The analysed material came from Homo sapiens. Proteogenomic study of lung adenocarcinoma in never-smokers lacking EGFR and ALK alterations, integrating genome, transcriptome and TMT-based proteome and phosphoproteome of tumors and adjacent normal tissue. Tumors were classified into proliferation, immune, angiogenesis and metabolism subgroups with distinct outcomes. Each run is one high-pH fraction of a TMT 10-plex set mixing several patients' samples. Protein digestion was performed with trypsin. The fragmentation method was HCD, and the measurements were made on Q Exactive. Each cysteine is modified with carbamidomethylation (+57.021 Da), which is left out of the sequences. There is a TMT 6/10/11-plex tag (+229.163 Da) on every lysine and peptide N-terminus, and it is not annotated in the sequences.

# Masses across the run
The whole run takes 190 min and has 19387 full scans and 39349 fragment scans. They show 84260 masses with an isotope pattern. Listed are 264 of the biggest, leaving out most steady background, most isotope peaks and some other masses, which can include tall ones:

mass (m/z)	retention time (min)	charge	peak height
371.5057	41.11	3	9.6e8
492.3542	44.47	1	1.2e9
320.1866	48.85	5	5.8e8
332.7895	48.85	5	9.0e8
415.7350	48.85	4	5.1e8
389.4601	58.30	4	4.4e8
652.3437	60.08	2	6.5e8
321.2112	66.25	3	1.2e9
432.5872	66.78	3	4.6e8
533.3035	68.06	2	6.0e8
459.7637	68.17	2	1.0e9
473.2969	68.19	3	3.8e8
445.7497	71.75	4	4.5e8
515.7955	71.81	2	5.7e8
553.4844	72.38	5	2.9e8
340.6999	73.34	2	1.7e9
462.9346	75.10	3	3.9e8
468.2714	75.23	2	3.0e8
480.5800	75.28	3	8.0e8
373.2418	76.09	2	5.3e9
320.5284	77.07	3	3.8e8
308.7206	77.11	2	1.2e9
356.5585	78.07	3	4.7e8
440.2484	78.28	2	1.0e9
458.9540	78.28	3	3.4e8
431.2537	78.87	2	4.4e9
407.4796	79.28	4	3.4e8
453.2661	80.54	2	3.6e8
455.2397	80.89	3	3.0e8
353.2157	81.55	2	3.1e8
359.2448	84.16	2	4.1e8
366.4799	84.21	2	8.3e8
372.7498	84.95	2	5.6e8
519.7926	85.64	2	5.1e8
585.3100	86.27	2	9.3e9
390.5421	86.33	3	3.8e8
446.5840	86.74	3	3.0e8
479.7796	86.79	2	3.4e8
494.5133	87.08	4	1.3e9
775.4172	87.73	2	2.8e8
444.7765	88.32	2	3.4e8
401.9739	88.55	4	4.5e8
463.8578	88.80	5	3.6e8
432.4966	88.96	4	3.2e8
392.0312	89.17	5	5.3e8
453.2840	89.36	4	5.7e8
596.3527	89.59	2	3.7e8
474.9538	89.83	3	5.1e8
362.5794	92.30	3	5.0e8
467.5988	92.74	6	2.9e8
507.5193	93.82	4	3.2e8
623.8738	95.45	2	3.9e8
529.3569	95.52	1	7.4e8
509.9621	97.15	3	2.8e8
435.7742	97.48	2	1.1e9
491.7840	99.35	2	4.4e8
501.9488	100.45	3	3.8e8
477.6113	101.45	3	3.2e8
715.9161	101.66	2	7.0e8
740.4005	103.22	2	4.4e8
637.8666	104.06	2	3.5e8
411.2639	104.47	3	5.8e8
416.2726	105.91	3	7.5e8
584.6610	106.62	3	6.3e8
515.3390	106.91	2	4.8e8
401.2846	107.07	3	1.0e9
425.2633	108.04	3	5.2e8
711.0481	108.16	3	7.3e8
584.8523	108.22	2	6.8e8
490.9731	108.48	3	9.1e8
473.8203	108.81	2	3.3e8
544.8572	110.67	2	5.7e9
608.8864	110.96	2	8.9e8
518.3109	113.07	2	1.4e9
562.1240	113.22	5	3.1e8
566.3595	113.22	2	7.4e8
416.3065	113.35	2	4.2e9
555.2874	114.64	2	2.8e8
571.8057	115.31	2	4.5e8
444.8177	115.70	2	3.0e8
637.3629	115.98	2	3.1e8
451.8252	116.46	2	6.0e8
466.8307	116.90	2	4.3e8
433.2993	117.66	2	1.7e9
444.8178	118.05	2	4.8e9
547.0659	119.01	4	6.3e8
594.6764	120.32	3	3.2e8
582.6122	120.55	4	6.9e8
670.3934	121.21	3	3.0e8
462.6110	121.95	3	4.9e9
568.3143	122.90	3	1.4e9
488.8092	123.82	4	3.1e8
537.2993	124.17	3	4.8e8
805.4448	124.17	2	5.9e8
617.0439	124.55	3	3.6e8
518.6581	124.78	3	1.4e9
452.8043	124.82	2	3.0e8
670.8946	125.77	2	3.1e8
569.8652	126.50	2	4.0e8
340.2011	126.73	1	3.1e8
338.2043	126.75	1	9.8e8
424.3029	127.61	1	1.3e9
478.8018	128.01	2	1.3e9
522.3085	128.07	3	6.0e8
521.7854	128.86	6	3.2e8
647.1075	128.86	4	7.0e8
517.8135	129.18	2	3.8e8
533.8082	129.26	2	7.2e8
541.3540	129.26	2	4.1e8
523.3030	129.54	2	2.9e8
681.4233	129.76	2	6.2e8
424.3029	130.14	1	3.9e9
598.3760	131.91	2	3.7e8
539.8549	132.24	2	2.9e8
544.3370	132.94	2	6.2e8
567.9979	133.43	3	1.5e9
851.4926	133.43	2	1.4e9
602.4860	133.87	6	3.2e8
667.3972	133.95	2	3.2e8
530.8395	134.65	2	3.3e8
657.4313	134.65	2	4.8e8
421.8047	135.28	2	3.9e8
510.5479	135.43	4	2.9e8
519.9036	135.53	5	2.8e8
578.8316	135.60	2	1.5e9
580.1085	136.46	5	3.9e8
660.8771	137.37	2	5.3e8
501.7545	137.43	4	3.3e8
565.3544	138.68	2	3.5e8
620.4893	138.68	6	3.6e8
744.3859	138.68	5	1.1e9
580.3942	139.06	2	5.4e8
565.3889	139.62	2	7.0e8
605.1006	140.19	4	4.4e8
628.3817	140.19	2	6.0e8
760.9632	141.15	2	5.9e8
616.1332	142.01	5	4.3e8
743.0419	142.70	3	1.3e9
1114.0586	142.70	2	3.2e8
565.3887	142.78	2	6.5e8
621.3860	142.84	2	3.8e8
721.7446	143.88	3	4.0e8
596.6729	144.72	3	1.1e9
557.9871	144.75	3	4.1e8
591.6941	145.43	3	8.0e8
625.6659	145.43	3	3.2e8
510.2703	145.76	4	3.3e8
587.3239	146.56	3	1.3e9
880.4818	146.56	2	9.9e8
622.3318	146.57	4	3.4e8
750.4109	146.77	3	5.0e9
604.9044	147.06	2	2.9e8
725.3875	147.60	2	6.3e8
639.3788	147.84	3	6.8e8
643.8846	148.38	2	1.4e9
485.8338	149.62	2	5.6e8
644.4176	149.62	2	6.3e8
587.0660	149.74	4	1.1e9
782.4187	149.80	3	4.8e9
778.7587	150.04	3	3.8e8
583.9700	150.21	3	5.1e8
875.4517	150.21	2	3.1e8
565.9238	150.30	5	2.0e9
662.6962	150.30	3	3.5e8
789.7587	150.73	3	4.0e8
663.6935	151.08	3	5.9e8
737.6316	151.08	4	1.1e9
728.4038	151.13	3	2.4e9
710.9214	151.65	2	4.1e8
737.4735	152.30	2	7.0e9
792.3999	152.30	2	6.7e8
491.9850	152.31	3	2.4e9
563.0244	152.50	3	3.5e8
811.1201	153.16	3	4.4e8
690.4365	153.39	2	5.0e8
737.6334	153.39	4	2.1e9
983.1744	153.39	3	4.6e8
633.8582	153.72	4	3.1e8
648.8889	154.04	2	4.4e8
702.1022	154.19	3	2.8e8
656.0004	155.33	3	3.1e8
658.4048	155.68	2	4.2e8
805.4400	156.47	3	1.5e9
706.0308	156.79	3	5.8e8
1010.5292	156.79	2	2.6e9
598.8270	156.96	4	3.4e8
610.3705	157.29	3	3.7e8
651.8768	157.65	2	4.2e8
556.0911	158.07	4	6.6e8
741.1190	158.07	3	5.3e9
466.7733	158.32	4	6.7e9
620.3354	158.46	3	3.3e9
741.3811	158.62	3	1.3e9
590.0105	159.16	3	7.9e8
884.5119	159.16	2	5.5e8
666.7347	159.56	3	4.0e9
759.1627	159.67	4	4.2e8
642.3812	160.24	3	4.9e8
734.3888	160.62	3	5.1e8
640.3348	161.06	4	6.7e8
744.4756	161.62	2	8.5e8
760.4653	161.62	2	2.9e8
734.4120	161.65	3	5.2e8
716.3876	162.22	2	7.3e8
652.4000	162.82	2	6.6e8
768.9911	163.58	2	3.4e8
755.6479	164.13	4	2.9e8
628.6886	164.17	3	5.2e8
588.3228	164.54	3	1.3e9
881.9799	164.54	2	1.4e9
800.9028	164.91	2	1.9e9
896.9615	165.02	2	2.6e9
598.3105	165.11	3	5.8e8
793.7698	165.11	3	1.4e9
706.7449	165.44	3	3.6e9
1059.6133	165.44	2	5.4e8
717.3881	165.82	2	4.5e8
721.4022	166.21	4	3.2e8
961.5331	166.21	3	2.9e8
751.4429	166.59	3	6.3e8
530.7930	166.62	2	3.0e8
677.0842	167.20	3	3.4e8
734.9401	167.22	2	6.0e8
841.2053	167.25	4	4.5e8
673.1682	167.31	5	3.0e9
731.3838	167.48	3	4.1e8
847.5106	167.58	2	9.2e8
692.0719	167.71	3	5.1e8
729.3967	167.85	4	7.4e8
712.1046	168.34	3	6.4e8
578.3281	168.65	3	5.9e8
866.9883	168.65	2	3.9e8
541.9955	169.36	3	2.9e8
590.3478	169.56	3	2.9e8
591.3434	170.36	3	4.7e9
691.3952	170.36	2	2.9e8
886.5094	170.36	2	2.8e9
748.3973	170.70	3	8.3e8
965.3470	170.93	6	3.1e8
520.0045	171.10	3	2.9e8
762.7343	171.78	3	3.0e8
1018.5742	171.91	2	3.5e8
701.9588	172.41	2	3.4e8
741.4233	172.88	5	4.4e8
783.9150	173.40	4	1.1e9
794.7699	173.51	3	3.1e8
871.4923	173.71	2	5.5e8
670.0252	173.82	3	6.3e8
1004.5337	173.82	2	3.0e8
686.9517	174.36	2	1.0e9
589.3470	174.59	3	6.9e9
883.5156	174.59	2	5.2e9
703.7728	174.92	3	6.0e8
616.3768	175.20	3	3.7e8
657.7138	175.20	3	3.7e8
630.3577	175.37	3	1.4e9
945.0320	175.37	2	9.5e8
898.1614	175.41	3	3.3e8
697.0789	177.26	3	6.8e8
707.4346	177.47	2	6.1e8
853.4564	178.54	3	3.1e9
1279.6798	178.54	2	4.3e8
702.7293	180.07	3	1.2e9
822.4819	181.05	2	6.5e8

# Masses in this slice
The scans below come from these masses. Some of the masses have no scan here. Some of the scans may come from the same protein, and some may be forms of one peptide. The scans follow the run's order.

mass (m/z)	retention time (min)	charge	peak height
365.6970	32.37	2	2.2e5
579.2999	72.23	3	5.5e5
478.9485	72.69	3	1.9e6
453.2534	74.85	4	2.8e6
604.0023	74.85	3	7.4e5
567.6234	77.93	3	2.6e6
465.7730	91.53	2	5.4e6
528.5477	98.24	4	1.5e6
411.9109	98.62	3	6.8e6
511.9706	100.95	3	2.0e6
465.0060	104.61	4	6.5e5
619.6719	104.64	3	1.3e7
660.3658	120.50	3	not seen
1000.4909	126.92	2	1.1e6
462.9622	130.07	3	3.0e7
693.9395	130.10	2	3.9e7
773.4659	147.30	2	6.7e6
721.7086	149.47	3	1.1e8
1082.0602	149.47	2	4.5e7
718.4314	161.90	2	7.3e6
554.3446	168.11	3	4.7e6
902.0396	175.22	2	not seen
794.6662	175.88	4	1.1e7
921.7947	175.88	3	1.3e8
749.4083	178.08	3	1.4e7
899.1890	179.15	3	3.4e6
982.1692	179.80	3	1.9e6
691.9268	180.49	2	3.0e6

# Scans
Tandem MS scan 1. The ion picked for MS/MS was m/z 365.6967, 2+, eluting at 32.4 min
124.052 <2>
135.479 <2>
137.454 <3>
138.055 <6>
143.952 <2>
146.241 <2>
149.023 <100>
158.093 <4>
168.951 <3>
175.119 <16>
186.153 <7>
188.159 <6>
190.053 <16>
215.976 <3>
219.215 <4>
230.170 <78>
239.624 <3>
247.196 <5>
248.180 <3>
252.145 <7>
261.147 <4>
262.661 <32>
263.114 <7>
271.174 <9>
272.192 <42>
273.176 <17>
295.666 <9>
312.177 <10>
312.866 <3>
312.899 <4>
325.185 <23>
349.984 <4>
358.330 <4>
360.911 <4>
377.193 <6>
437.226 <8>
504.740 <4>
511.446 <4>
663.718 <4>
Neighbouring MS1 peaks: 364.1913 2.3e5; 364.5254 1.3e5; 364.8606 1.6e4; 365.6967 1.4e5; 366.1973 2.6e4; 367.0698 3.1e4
Identified fragments: none made
Putative peptide: not identified

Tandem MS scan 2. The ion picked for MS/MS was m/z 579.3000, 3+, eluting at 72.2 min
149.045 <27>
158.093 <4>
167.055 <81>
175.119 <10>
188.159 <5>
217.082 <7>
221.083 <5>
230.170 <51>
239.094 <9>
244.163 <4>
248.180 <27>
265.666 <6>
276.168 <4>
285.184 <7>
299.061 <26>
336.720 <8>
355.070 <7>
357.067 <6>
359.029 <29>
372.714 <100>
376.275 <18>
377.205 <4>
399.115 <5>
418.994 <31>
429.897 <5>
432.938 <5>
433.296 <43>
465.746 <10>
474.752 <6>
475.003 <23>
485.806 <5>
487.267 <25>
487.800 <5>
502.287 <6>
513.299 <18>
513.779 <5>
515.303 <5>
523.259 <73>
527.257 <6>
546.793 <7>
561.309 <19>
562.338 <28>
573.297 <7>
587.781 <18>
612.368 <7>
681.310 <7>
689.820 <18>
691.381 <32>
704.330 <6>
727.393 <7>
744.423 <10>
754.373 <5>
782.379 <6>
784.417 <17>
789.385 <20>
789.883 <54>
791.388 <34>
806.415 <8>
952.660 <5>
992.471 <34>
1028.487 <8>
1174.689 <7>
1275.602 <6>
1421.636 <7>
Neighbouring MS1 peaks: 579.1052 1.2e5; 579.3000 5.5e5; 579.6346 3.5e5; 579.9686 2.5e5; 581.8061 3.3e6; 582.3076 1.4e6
Identified fragments: 372.71: b5++; 523.26: b8++; 230.17: tag ion; 433.30: y2; 992.47: y7; 691.38: y4; 562.34: y3; 789.39: y5-NH3; 587.78: b9++; 513.30: b3-NH3; 376.28: y1; 784.42: b6-NH3; 465.75: b7++; 744.42: b5; 806.42: y5; 1028.49: b8-NH3; 727.39: b5-NH3; 573.30: parent-H2O+++; 612.37: b4-NH3; 265.67: b3++
Putative peptide: GSRVDGEDEEGK
Probability: 99%
Close rivals: none

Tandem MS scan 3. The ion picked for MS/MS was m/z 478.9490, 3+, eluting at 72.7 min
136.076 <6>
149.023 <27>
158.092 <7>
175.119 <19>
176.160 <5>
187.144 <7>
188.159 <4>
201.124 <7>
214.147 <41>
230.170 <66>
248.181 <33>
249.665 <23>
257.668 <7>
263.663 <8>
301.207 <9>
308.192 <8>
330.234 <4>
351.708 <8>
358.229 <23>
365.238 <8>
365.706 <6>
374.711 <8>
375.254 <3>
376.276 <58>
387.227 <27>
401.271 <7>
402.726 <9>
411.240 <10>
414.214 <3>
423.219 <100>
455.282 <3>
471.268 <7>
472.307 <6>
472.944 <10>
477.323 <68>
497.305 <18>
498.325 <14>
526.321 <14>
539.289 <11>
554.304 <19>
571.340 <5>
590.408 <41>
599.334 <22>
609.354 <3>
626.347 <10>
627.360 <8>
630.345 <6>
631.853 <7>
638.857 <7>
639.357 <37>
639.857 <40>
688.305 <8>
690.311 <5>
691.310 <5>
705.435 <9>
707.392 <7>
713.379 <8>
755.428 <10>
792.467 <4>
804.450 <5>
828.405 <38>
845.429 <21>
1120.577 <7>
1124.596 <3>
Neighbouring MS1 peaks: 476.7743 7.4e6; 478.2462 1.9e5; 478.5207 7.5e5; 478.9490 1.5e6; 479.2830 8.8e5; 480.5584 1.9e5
Identified fragments: 423.22: b5++; 477.32: y2; 230.17: tag ion; 376.28: y1; 590.41: y3; 828.41: b5-NH3; 358.23: b1; 845.43: b5; 497.31: b2-NH3; 472.94: parent-H2O+++; 626.35: b3-NH3; 705.44: y4; 713.38: b4-NH3; 257.67: b2++; 365.71: b4++; 330.23: a1; 792.47: y5; 414.21: b5-H2O++
Putative peptide: QRESDITK
Probability: 99%
Close rivals: none

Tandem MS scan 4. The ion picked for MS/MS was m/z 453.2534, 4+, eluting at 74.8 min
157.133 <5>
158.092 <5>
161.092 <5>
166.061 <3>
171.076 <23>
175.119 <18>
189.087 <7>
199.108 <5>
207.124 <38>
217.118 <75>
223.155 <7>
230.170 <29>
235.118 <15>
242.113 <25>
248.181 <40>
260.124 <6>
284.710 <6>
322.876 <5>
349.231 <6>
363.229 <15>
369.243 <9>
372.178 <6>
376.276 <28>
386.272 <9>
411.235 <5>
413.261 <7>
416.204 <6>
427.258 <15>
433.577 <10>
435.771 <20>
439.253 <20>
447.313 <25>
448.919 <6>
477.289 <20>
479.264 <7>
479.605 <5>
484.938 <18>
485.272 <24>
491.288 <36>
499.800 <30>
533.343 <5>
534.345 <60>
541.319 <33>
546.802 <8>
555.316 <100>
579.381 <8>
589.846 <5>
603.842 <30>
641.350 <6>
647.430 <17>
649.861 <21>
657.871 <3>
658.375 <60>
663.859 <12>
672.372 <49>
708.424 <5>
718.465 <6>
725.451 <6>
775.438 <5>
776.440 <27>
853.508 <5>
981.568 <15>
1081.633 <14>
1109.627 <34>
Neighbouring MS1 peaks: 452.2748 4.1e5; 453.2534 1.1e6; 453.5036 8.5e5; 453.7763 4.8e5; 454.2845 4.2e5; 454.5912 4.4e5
Identified fragments: 555.32: b7++; 217.12: y2; 672.37: b9++; 491.29: b6++; 1109.63: b7; 603.84: b8++; 230.17: tag ion; 427.26: b5++; 981.57: b6; 363.23: b4++; 1081.63: a7; 663.86: b9-NH3++; 386.27: b1; 579.38: b3-NH3; 546.80: b7-NH3++; 725.45: b4; 372.18: internal-PHH; 708.42: b4-NH3; 853.51: b5; 199.11: y2-H2O
Putative peptide: RPLEQQQPHHIPT
Probability: 99%
Close rivals: none

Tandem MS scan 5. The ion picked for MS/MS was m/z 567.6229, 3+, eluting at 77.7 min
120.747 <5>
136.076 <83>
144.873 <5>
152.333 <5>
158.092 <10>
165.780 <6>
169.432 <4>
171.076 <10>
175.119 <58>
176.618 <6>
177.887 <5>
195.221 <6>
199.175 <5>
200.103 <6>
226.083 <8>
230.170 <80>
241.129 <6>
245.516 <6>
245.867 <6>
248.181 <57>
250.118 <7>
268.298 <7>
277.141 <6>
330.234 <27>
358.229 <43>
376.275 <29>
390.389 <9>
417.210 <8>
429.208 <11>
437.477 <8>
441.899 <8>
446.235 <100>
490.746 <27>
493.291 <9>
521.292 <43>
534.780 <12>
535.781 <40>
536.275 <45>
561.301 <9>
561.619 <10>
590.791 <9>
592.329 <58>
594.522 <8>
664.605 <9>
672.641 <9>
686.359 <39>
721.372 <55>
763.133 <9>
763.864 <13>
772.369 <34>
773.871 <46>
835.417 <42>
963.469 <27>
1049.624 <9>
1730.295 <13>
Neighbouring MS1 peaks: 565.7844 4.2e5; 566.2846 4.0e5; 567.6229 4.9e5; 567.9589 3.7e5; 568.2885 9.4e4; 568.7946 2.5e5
Identified fragments: 446.24: y4; 136.08: Y immonium; 230.17: tag ion; 175.12: y1; 592.33: b3; 721.37: b4; 521.29: b2; 358.23: b1; 835.42: b5; 686.36: y6-NH3; 330.23: a1; 490.75: y8++; 963.47: y8-NH3; 429.21: y4-NH3; 561.62: parent-H2O+++; 158.09: y1-NH3; 590.79: y10++
Putative peptide: QYAENYTRPSSR
Probability: 99%
Close rivals: none

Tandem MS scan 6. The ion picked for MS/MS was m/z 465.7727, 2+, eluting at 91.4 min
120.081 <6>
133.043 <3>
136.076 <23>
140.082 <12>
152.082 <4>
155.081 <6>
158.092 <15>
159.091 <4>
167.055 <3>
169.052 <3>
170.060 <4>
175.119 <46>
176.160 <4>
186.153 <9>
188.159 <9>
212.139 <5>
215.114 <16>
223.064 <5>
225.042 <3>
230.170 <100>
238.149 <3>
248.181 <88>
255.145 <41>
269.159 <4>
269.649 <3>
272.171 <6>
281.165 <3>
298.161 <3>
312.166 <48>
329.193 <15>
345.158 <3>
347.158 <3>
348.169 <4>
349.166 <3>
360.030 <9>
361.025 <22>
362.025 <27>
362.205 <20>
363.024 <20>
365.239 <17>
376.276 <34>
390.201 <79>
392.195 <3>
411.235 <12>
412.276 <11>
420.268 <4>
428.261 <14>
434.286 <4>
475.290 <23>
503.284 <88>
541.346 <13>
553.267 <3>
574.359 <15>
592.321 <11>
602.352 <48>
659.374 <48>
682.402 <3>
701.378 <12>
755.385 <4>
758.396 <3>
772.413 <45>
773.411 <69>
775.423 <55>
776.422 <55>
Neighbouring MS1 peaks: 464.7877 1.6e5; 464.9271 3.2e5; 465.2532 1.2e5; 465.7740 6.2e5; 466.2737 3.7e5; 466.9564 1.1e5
Identified fragments: 230.17: tag ion; 503.28: b3; 659.37: b5; 312.17: y3-NH3; 602.35: b4; 175.12: y1; 255.15: y2-NH3; 475.29: a3; 329.19: y3; 158.09: y1-NH3; 574.36: a4; 428.26: y4; 411.24: y4-NH3; 272.17: y2
Putative peptide: MAAVGPR
Probability: 90%
Close rivals: none

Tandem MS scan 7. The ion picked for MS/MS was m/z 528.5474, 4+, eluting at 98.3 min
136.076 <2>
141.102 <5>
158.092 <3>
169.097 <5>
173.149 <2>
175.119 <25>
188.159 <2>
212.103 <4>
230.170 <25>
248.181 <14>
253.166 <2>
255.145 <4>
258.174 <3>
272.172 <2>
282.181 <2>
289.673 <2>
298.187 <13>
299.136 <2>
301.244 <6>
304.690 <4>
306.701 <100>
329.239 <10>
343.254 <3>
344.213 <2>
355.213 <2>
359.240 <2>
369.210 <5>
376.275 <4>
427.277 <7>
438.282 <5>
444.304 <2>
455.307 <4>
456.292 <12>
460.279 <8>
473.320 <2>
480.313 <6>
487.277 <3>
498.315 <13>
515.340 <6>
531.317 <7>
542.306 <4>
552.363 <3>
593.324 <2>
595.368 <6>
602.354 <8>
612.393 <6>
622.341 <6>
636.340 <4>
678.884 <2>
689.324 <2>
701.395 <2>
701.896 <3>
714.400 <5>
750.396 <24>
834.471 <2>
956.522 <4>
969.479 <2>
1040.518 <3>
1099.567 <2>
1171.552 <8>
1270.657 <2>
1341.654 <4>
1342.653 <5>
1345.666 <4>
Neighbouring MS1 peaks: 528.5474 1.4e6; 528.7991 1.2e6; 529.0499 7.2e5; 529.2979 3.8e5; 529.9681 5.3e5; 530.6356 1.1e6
Identified fragments: 306.70: y5++; 175.12: y1; 230.17: tag ion; 750.40: b12++; 298.19: y5-NH3++; 498.32: y4-NH3; 329.24: b1; 602.35: b4; 460.28: b2; 531.32: b3; 427.28: y3-NH3; 301.24: a1; 612.39: y5; 515.34: y4; 595.37: y5-NH3; 438.28: internal-PALR; 169.10: internal-PA; 141.10: internal-PA-CO; 636.34: b10++; 212.10: internal-PN; 956.52: b7-NH3; 258.17: y4++; 158.09: y1-NH3; 487.28: b7++; 444.30: y3; 355.21: y6-H2O++; 282.18: internal-PAL; 299.14: internal-PNS
Putative peptide: VMAATNRPNSIDPALRR
Probability: 99%
Close rivals: none

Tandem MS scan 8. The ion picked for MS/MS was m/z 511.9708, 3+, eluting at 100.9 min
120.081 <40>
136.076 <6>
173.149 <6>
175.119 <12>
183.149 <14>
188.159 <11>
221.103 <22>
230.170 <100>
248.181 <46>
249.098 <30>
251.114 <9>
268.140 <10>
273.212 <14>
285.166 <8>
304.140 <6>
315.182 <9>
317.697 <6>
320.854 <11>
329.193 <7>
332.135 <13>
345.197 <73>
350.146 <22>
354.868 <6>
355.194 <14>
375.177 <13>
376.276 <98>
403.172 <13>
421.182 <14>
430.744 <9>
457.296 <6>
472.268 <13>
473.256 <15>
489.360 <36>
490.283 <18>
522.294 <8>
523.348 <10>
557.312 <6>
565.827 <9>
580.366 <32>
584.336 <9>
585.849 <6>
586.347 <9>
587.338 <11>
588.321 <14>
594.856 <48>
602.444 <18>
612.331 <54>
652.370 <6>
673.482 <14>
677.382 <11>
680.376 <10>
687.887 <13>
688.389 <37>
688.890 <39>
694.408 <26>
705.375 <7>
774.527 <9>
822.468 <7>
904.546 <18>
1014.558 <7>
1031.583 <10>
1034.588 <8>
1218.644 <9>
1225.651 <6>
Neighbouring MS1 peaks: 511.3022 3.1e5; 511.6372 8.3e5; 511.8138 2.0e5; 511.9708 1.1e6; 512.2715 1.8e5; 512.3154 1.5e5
Identified fragments: 230.17: tag ion; 376.28: y1; 345.20: b1; 612.33: b3-NH3; 594.86: y8++; 120.08: F immonium; 580.37: y3; 694.41: y4; 904.55: y6; 473.26: b2; 355.19: b4-NH3++; 677.38: y4-NH3; 523.35: y2; 315.18: b3++; 586.35: y8-NH3++; 822.47: b5-NH3
Putative peptide: DQRPLNGFK via the M+1 peak
Probability: 99%
Close rivals: none

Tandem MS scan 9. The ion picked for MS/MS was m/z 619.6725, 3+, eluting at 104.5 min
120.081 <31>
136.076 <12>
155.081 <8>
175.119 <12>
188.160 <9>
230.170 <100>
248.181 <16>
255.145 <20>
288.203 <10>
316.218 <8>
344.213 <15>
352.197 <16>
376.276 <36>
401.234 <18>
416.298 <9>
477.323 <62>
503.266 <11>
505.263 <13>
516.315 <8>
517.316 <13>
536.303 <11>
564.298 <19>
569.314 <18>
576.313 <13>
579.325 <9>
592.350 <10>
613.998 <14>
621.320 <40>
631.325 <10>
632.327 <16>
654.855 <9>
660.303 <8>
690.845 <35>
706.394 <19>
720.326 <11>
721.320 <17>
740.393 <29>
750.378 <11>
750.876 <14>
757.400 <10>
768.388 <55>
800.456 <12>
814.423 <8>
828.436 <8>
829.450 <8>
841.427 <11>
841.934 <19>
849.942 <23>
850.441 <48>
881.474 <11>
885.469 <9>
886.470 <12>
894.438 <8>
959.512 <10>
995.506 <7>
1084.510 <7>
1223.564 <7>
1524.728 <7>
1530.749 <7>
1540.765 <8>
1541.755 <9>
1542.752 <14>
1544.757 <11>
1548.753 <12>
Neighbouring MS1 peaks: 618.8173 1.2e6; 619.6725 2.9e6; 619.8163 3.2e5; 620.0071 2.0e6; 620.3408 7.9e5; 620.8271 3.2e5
Identified fragments: 230.17: tag ion; 477.32: y2; 768.39: b5; 621.32: b4; 376.28: y1; 690.85: b10++; 120.08: F immonium; 740.39: a5; 706.39: y4; 564.30: b3; 401.23: b2; 344.21: b1; 614.00: parent-NH3+++; 576.31: b8++; 136.08: Y immonium; 536.30: a3; 750.38: b5-H2O; 881.47: b6; 757.40: y11++; 592.35: y3; 959.51: y6-NH3; 316.22: a1; 995.51: b7
Putative peptide: NGYGFINRNDTK
Probability: 99%
Close rivals: none

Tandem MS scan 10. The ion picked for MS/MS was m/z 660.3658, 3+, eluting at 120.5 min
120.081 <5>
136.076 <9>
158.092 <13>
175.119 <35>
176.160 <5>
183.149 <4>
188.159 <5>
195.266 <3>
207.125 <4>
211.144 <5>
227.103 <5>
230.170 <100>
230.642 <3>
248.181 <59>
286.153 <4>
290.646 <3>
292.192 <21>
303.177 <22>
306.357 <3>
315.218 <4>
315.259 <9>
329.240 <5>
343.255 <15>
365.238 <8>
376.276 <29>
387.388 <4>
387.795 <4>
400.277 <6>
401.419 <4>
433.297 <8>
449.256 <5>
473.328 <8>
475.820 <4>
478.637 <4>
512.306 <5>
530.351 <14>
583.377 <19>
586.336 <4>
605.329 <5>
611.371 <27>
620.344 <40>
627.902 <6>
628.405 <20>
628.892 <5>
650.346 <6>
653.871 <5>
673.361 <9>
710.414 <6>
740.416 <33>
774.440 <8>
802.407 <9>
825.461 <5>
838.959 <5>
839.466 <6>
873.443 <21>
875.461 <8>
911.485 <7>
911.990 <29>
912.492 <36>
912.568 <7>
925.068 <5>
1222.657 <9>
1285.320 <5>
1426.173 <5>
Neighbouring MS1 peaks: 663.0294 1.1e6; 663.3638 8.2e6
Identified fragments: none made
Putative peptide: no peptide assigned

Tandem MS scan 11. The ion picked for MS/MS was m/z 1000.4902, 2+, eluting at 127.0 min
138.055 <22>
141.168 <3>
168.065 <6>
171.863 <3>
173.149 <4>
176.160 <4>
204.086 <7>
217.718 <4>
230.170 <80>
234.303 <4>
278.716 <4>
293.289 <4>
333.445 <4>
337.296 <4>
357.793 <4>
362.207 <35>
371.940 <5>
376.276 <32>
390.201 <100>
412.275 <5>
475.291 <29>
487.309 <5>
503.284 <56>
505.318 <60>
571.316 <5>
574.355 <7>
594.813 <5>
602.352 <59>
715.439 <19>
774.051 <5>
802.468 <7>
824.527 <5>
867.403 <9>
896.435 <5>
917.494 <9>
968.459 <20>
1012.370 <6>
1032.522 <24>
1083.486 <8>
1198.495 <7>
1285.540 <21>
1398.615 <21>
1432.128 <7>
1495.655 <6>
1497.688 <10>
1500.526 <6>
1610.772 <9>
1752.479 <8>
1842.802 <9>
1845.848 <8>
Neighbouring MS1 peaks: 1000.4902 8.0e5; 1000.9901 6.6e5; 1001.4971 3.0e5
Identified fragments: 390.20: b1; 230.17: tag ion; 505.32: y2; 602.35: b3; 503.28: b2; 362.21: a1; 376.28: y1; 475.29: a2; 1032.52: b7; 1285.54: y9; 1398.62: y10; 968.46: y6; 715.44: b4; 1497.69: y11; 1610.77: y12; 917.49: b6; 867.40: y5; 1083.49: y7; 802.47: b5; 574.36: a3; 1198.50: y8; 1495.66: b11; 487.31: y2-H2O
Putative peptide: CIVLSDDTCSDEK
Probability: 99%
Close rivals: none

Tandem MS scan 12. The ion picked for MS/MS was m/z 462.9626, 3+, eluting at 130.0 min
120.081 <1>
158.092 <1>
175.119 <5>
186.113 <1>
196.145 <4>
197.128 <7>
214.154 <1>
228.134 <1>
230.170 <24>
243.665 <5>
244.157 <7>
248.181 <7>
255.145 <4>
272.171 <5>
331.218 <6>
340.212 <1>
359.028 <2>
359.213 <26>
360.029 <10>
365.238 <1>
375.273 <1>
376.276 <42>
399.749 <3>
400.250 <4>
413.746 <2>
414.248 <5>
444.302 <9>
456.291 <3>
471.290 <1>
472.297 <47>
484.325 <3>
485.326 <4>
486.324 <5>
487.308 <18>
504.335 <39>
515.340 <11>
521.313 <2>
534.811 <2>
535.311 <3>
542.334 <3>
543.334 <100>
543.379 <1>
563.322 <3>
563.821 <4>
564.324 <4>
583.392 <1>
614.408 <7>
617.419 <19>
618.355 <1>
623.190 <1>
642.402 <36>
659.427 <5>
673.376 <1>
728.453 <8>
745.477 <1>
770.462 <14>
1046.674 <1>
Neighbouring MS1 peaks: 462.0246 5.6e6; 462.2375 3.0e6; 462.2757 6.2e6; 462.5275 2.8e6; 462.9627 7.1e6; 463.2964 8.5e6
Identified fragments: 543.33: b3; 472.30: b2; 376.28: y1; 504.34: y2; 642.40: b4; 359.21: b1; 230.17: tag ion; 617.42: y3; 487.31: y2-NH3; 770.46: b5; 515.34: a3; 444.30: a2; 728.45: y4-NH3; 614.41: a4; 244.16: y2-NH3++; 331.22: a1; 486.32: y2-H2O; 745.48: y4; 228.13: internal-VQ
Putative peptide: ELAVQIQK
Probability: 99%
Close rivals: none

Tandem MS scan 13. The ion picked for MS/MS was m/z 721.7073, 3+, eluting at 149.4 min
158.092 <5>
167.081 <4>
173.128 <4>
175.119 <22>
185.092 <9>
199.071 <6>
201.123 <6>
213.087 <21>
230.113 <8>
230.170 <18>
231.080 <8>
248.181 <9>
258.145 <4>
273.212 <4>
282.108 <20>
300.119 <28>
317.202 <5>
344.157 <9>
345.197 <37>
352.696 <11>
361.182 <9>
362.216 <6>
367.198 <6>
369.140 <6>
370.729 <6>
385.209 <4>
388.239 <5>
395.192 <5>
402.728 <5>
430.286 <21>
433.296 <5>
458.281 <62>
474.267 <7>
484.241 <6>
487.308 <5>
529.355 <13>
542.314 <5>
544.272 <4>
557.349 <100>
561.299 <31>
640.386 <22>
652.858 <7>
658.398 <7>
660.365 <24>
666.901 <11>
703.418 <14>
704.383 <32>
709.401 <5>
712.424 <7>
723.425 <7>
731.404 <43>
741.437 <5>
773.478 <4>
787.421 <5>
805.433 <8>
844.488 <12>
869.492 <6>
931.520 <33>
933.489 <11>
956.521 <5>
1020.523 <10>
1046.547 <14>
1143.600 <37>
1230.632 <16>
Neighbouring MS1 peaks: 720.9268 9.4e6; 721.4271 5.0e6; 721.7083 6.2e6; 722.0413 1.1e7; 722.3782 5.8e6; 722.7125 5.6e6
Identified fragments: 557.35: b3; 458.28: b2; 731.40: y7; 1143.60: y11; 345.20: b1; 931.52: y9; 704.38: b4; 561.30: y5; 300.12: internal-SPD; 660.37: y6; 640.39: b4-CH4SO; 175.12: y1; 430.29: a2; 213.09: internal-PD; 282.11: internal-SPD-H2O; 230.17: tag ion; 1230.63: y12; 1046.55: y10; 529.36: a3; 844.49: y8; 933.49: b6; 1020.52: b7; 344.16: y3-NH3; 185.09: internal-SP; 361.18: y3; 805.43: b5; 230.11: internal-TQ; 474.27: y4; 869.49: b6-CH4SO; 201.12: internal-SL; 484.24: internal-PDSLA; 317.20: a1; 741.44: b5-CH4SO; 787.42: b5-H2O; 158.09: y1-NH3; 956.52: b7-CH4SO; 258.15: internal-AVS; 173.13: internal-SL-CO; 167.08: internal-SP-H2O; 544.27: y5-NH3
Putative peptide: DIVM(+15.99)TQSPDSLAVSLGER
Probability: 99%
Close rivals: none

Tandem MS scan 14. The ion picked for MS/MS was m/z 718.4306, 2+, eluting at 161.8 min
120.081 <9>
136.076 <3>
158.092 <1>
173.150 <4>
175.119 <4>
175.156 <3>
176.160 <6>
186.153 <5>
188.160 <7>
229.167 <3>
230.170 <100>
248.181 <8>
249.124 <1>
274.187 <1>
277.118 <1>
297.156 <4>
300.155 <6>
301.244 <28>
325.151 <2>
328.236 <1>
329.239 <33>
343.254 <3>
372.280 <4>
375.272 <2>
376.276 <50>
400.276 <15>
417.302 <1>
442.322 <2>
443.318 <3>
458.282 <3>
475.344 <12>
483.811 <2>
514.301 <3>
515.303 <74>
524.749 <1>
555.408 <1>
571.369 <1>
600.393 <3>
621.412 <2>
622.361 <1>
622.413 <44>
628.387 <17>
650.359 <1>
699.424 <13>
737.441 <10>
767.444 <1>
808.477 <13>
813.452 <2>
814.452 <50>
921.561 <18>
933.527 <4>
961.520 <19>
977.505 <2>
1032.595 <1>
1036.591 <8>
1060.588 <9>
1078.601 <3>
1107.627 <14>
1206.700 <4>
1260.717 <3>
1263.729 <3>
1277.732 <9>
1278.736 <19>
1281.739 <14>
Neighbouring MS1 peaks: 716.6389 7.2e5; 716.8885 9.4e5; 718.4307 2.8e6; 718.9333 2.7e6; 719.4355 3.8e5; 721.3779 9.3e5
Identified fragments: 230.17: tag ion; 515.30: b3; 376.28: y1; 814.45: b6; 622.41: y3; 329.24: b1; 301.24: a1; 961.52: b7; 921.56: y6; 628.39: b4; 400.28: b2; 1107.63: y8; 808.48: y5; 699.42: b5; 475.34: y2; 737.44: y4; 1060.59: b8; 120.08: F immonium; 1036.59: y7; 300.16: internal-ADL; 372.28: a2; 933.53: a7; 600.39: a4; 1032.60: a8
Putative peptide: VADLADFVK
Probability: 99%
Close rivals: none

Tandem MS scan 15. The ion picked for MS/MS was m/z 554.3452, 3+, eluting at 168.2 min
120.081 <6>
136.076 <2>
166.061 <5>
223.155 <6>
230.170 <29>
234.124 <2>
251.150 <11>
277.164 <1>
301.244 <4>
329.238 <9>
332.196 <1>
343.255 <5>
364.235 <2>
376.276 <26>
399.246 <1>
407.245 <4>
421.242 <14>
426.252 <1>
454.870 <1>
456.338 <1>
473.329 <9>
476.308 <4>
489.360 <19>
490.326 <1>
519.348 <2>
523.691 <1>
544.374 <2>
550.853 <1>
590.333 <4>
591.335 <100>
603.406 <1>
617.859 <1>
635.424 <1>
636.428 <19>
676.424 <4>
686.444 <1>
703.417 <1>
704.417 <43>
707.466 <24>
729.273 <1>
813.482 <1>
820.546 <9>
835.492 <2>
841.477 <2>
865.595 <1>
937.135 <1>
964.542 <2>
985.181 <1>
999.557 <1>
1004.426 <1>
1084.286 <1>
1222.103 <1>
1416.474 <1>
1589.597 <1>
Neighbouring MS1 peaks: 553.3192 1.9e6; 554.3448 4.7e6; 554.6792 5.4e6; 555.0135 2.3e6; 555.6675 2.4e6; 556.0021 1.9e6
Identified fragments: 591.34: b3; 704.42: b4; 230.17: tag ion; 376.28: y1; 707.47: y4; 489.36: y2; 636.43: y3; 421.24: b5++; 251.15: internal-IH; 820.55: y5; 329.24: b1; 223.16: internal-IH-CO; 120.08: F immonium; 301.24: a1; 676.42: a4; 476.31: b2; 841.48: b5; 364.24: internal-IHL; 332.20: internal-LAF; 813.48: a5
Putative peptide: VFDIHLAFLK
Probability: 99%
Close rivals: none

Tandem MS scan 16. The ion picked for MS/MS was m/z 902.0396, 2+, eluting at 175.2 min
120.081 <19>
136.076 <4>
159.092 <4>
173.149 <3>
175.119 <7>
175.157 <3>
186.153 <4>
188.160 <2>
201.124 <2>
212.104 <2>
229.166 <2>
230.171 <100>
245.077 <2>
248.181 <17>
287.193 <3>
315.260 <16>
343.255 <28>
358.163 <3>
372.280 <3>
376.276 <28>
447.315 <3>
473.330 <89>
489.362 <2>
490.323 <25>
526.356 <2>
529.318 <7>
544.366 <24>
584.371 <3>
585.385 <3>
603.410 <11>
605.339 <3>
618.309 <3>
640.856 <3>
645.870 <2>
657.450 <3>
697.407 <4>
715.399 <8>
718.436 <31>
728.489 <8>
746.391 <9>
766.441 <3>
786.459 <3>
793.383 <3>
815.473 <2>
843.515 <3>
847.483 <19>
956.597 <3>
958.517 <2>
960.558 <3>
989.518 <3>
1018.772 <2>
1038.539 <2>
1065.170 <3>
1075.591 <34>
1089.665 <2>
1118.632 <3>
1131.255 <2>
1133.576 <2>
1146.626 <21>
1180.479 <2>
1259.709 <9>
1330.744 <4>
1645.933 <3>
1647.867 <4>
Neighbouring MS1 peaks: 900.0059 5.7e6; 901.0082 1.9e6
Identified fragments: 230.17: tag ion; 473.33: y2; 1075.59: b7; 718.44: b4; 376.28: y1; 343.26: b1; 490.32: b2; 544.37: y3; 1146.63: b8; 120.08: F immonium; 847.48: b5; 315.26: a1; 603.41: b3; 1259.71: b9; 728.49: y5; 1330.74: b10; 956.60: y7; 960.56: b6; 358.16: internal-IDE; 843.52: y6; 657.45: y4; 1118.63: a8; 245.08: internal-DE; 526.36: y3-H2O
Putative peptide: IFIDELDAIAPK
Probability: 99%
Close rivals: none

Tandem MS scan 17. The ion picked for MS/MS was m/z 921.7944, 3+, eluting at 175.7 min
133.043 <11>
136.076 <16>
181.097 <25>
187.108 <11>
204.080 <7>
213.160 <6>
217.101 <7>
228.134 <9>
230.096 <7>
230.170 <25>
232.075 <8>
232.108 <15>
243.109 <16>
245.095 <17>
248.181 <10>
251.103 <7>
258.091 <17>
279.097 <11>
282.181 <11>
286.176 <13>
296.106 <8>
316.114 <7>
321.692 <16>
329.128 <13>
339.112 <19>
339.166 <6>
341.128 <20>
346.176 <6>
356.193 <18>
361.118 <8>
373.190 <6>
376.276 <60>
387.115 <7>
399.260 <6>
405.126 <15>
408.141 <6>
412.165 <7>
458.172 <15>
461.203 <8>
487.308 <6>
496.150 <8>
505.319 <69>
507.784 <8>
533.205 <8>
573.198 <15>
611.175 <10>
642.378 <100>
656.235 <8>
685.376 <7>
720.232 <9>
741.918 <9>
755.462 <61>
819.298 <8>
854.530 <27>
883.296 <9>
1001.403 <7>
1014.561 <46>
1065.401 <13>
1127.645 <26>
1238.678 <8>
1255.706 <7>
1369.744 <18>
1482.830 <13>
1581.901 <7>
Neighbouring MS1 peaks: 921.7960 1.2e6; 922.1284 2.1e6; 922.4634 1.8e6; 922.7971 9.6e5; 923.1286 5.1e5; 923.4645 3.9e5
Identified fragments: none made
Putative peptide: unidentified

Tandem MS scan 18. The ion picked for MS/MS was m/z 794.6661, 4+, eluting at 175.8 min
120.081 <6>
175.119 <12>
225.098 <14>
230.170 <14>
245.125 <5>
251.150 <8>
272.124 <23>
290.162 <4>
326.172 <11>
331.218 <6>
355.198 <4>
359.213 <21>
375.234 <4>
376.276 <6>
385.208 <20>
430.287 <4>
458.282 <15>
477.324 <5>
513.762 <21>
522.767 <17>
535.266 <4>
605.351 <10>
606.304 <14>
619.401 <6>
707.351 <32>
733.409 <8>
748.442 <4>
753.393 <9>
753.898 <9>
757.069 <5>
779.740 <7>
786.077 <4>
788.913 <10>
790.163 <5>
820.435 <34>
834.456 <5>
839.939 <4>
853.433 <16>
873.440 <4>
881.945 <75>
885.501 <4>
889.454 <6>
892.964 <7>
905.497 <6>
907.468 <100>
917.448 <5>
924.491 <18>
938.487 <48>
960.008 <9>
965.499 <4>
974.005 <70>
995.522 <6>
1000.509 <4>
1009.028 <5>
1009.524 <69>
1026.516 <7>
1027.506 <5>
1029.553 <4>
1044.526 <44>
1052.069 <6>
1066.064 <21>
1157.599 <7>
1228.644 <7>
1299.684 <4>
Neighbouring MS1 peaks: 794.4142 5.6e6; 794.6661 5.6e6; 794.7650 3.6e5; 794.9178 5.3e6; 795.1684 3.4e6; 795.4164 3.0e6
Identified fragments: 907.47: y8; 881.95: b14++; 974.01: b16++; 1009.52: b17++; 938.49: b15++; 1044.53: y9; 820.44: y7; 707.35: y6; 513.76: y9-H2O++; 1066.06: b18++; 359.21: b1; 522.77: y9++; 853.43: b13++; 458.28: b2; 230.17: tag ion; 606.30: y5; 225.10: internal-HS; 175.12: y1; 788.91: b12++; 605.35: b3; 753.90: b11++ isotope; 753.39: b11++; 733.41: b4; 251.15: internal-LH; 1026.52: y9-H2O; 1228.64: y11; 331.22: a1; 889.45: y8-H2O; 120.08: F immonium; 905.50: b6; 834.46: b5; 1027.51: y9-NH3; 790.16: parent-NH3++++; 245.13: y2-NH3; 535.27: y4; 430.29: a2; 1000.51: b17-H2O++; 375.23: y3; 1299.68: y12; 873.44: b14-NH3++; 965.50: b16-NH3++
Putative peptide: EVFQTASERVEAEGLAALHSLTACLSR via the M+1 peak
Probability: 99%
Close rivals: none

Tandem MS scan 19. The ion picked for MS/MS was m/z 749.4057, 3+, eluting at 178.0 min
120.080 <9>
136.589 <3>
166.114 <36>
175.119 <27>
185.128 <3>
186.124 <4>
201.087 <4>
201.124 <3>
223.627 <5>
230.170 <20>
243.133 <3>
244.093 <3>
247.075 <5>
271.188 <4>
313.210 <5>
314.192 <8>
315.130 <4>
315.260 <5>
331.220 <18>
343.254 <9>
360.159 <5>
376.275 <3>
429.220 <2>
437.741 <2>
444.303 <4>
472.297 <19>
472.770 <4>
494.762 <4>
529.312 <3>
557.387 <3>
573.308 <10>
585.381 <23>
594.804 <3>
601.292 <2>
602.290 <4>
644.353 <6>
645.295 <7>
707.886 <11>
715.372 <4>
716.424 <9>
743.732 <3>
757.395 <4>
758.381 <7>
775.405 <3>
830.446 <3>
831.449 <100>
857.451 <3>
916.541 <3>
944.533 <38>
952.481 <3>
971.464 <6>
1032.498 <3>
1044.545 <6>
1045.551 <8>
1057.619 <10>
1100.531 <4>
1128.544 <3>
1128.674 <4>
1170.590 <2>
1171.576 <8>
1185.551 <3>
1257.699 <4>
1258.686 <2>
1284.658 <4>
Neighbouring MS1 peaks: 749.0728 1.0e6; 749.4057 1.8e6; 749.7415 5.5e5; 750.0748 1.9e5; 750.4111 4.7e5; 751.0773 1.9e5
Identified fragments: 831.45: b5; 944.53: b6; 166.11: y2++; 175.12: y1; 585.38: b3; 230.17: tag ion; 472.30: b2; 331.22: y2; 707.89: y12++; 1057.62: b7; 343.25: b1; 716.42: b4; 314.19: y2-NH3; 1171.58: y10-NH3; 758.38: y6-NH3; 645.30: y5-NH3; 315.26: a1; 223.63: y3++; 360.16: internal-LMD; 313.21: y2-H2O; 247.08: internal-MD; 494.76: y8++; 444.30: a2; 315.13: internal-AEN; 201.09: internal-AE; 1257.70: b9; 1100.53: y9-NH3; 757.40: y6-H2O; 1284.66: y11-NH3; 201.12: internal-LS; 557.39: a3; 244.09: internal-EN; 185.13: internal-IA; 243.13: internal-EL; 775.41: y6; 594.80: y10++; 857.45: y7-NH3; 916.54: a6; 429.22: y3-NH3; 1170.59: y10-H2O; 437.74: y7++
Putative peptide: LELMDIIAENVLSEDRR via the M+1 peak
Probability: 99%
Close rivals: none

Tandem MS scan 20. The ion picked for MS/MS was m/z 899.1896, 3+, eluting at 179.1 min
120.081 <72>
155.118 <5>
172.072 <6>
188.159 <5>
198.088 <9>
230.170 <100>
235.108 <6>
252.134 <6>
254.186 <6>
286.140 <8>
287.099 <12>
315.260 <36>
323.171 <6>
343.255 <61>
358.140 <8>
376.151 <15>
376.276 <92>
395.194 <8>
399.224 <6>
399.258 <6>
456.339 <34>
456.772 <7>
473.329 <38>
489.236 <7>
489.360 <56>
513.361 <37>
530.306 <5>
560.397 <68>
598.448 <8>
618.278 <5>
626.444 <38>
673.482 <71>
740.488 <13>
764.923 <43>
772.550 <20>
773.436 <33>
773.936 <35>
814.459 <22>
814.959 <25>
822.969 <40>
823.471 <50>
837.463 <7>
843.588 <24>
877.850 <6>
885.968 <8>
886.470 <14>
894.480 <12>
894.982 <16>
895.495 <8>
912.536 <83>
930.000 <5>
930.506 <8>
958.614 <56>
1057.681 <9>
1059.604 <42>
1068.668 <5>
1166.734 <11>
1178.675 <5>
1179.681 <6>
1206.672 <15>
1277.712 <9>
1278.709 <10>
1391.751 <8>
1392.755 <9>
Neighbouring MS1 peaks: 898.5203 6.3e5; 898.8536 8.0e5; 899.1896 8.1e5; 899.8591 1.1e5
Identified fragments: 230.17: tag ion; 376.28: y1; 912.54: b7; 120.08: F immonium; 673.48: y4; 560.40: y3; 343.26: b1; 958.61: y7; 489.36: y2; 1059.60: b8; 626.44: b4; 513.36: b3; 315.26: a1; 456.34: b2; 843.59: y6; 772.55: y5; 1206.67: b9; 740.49: b5; 287.10: internal-NGD; 1278.71: b10 isotope; 1277.71: b10; 1057.68: y8; 1392.76: b11 isotope; 1391.75: b11; 286.14: internal-VDA; 598.45: a4; 1179.68: a9 isotope; 172.07: internal-NG; 399.22: internal-DAVL; 1178.68: a9
Putative peptide: IIGINGDFFANM(+15.99)VVDAVLAIK via the M+1 peak
Probability: 90%
Close rivals: none

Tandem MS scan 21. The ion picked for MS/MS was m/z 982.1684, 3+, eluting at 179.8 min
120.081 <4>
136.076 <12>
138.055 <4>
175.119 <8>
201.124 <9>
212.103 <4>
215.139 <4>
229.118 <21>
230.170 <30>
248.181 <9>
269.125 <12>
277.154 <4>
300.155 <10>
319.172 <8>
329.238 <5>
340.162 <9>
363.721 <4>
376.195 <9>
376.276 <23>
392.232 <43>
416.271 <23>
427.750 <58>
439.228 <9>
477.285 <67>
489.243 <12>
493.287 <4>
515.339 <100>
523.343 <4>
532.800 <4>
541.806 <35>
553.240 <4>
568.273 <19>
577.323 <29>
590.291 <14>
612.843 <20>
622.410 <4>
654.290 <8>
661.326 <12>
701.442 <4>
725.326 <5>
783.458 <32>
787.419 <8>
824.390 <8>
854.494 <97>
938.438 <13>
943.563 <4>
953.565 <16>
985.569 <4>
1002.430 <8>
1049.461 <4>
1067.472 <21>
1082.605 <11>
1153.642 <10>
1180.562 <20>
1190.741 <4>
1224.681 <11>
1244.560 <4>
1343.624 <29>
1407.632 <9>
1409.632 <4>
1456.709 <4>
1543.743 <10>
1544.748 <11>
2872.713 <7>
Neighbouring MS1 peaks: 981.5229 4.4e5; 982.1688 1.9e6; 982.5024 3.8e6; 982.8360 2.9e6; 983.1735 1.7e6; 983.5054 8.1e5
Identified fragments: 515.34: b3; 854.49: b8; 783.46: b7; 230.17: tag ion; 1343.62: y12-CH4SO; 416.27: b2; 1067.47: y10-CH4SO; 1180.56: y11-CH4SO; 953.57: b9; 590.29: y6-CH4SO; 938.44: y9-CH4SO; 489.24: y5-CH4SO; 136.08: Y immonium; 661.33: y7-CH4SO; 269.13: internal-PGGG; 1082.61: b10; 1224.68: b12; 1544.75: y14-CH4SO isotope; 300.16: internal-AVE; 1543.74: y14-CH4SO; 1153.64: b11; 1407.63: y12; 439.23: internal-PGGGAV; 340.16: internal-PGGGA; 654.29: y6; 175.12: y1; 1002.43: y9; 824.39: y8-CH4SO; 319.17: y3; 725.33: y7; 553.24: y5; 1456.71: y13-CH4SO; 212.10: internal-PGG; 1244.56: y11
Putative peptide: SVVPGGGAVEAALSIYLENYATSM(+15.99)GSR
Probability: 98%
Close rivals: none

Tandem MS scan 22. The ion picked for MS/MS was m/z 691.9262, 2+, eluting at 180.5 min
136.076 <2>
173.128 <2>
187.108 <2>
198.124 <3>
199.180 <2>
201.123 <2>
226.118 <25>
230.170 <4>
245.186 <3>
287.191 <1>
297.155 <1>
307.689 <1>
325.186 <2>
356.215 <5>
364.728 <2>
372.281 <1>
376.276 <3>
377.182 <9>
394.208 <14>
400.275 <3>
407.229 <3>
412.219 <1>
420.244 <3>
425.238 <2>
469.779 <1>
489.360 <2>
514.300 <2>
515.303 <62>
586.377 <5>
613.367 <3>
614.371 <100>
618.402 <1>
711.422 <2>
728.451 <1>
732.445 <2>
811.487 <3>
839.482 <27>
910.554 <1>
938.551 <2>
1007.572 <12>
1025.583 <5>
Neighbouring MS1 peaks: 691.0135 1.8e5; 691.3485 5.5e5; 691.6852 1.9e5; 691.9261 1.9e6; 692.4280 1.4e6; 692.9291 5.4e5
Identified fragments: 614.37: b4; 515.30: b3; 839.48: b6; 226.12: internal-PQ; 1007.57: b8-H2O; 1025.58: b8; 586.38: a4; 230.17: tag ion; 811.49: a6; 245.19: y2; 198.12: internal-PQ-CO; 400.28: b2; 938.55: b7; 711.42: b5; 173.13: internal-SL-CO; 325.19: internal-VPQ; 201.12: internal-SL; 425.24: internal-LDVP; 187.11: internal-VS; 287.19: b1; 412.22: internal-PQVS; 372.28: a2; 910.55: a7
Putative peptide: GLDVPQVSLII
Probability: 99%
Close rivals: none

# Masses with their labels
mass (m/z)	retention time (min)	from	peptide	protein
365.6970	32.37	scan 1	not assigned	-
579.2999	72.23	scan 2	GSRVDGEDEEGK	AKAP8L
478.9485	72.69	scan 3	QRESDITK	TCP1
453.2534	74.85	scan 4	RPLEQQQPHHIPT	LASP1
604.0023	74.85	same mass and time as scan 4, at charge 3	RPLEQQQPHHIPT	LASP1
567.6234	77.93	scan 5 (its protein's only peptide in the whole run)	QYAENYTRPSSR	LRRFIP2 (rests on one peptide)
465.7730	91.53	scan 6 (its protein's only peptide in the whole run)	MAAVGPR	TRIM7 (rests on one peptide)
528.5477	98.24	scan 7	VMAATNRPNSIDPALRR	VCP
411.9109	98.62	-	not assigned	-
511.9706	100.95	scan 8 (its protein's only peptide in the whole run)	DQRPLNGFK via the M+1 peak	MMS19 (rests on one peptide)
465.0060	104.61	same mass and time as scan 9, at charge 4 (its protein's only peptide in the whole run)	NGYGFINRNDTK	YBX1 (or a close relative) (rests on one peptide)
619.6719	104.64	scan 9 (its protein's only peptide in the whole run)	NGYGFINRNDTK	YBX1 (or a close relative) (rests on one peptide)
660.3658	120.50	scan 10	not assigned	-
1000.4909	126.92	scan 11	CIVLSDDTCSDEK	VCP
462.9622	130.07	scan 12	ELAVQIQK	EIF4A3
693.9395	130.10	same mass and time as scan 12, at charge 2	ELAVQIQK	EIF4A3
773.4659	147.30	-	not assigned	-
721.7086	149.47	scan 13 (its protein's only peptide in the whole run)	DIVM(+15.99)TQSPDSLAVSLGER	IGKV4-1 (rests on one peptide)
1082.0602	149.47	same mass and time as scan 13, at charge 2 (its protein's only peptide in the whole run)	DIVM(+15.99)TQSPDSLAVSLGER	IGKV4-1 (rests on one peptide)
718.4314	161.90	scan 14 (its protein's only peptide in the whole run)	VADLADFVK	MIPEP (rests on one peptide)
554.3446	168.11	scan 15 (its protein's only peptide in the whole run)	VFDIHLAFLK	DOCK11 (rests on one peptide)
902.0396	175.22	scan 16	IFIDELDAIAPK	VCP
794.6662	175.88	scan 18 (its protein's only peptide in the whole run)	EVFQTASERVEAEGLAALHSLTACLSR via the M+1 peak	MMS19 (rests on one peptide)
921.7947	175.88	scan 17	not assigned	-
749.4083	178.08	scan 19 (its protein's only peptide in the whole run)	LELMDIIAENVLSEDRR via the M+1 peak	VPS33A (rests on one peptide)
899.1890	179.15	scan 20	IIGINGDFFANM(+15.99)VVDAVLAIK via the M+1 peak	TCP1
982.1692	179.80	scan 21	SVVPGGGAVEAALSIYLENYATSM(+15.99)GSR	TCP1
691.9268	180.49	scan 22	GLDVPQVSLII	EIF4A3

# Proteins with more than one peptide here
- Scans 3, 20 and 21: 3 peptides of T-complex protein 1 subunit alpha (TCP1, P17987). These scans cover residues 160-180, 265-272 and 407-433 of its 556 residues.
- Scans 7, 11 and 16: 3 peptides of Transitional endoplasmic reticulum ATPase (VCP, P55072). These scans cover residues 69-81, 301-312 and 343-359 of its 806 residues.
- Scans 8 and 18: 2 peptides of MMS19 nucleotide excision repair protein homolog (MMS19, Q96T76). These scans cover residues 308-334 and 433-441 of its 1030 residues.
- Scans 12 and 22: 2 peptides of Eukaryotic initiation factor 4A-III (EIF4A3, P38919). These scans cover residues 117-124 and 340-350 of its 411 residues.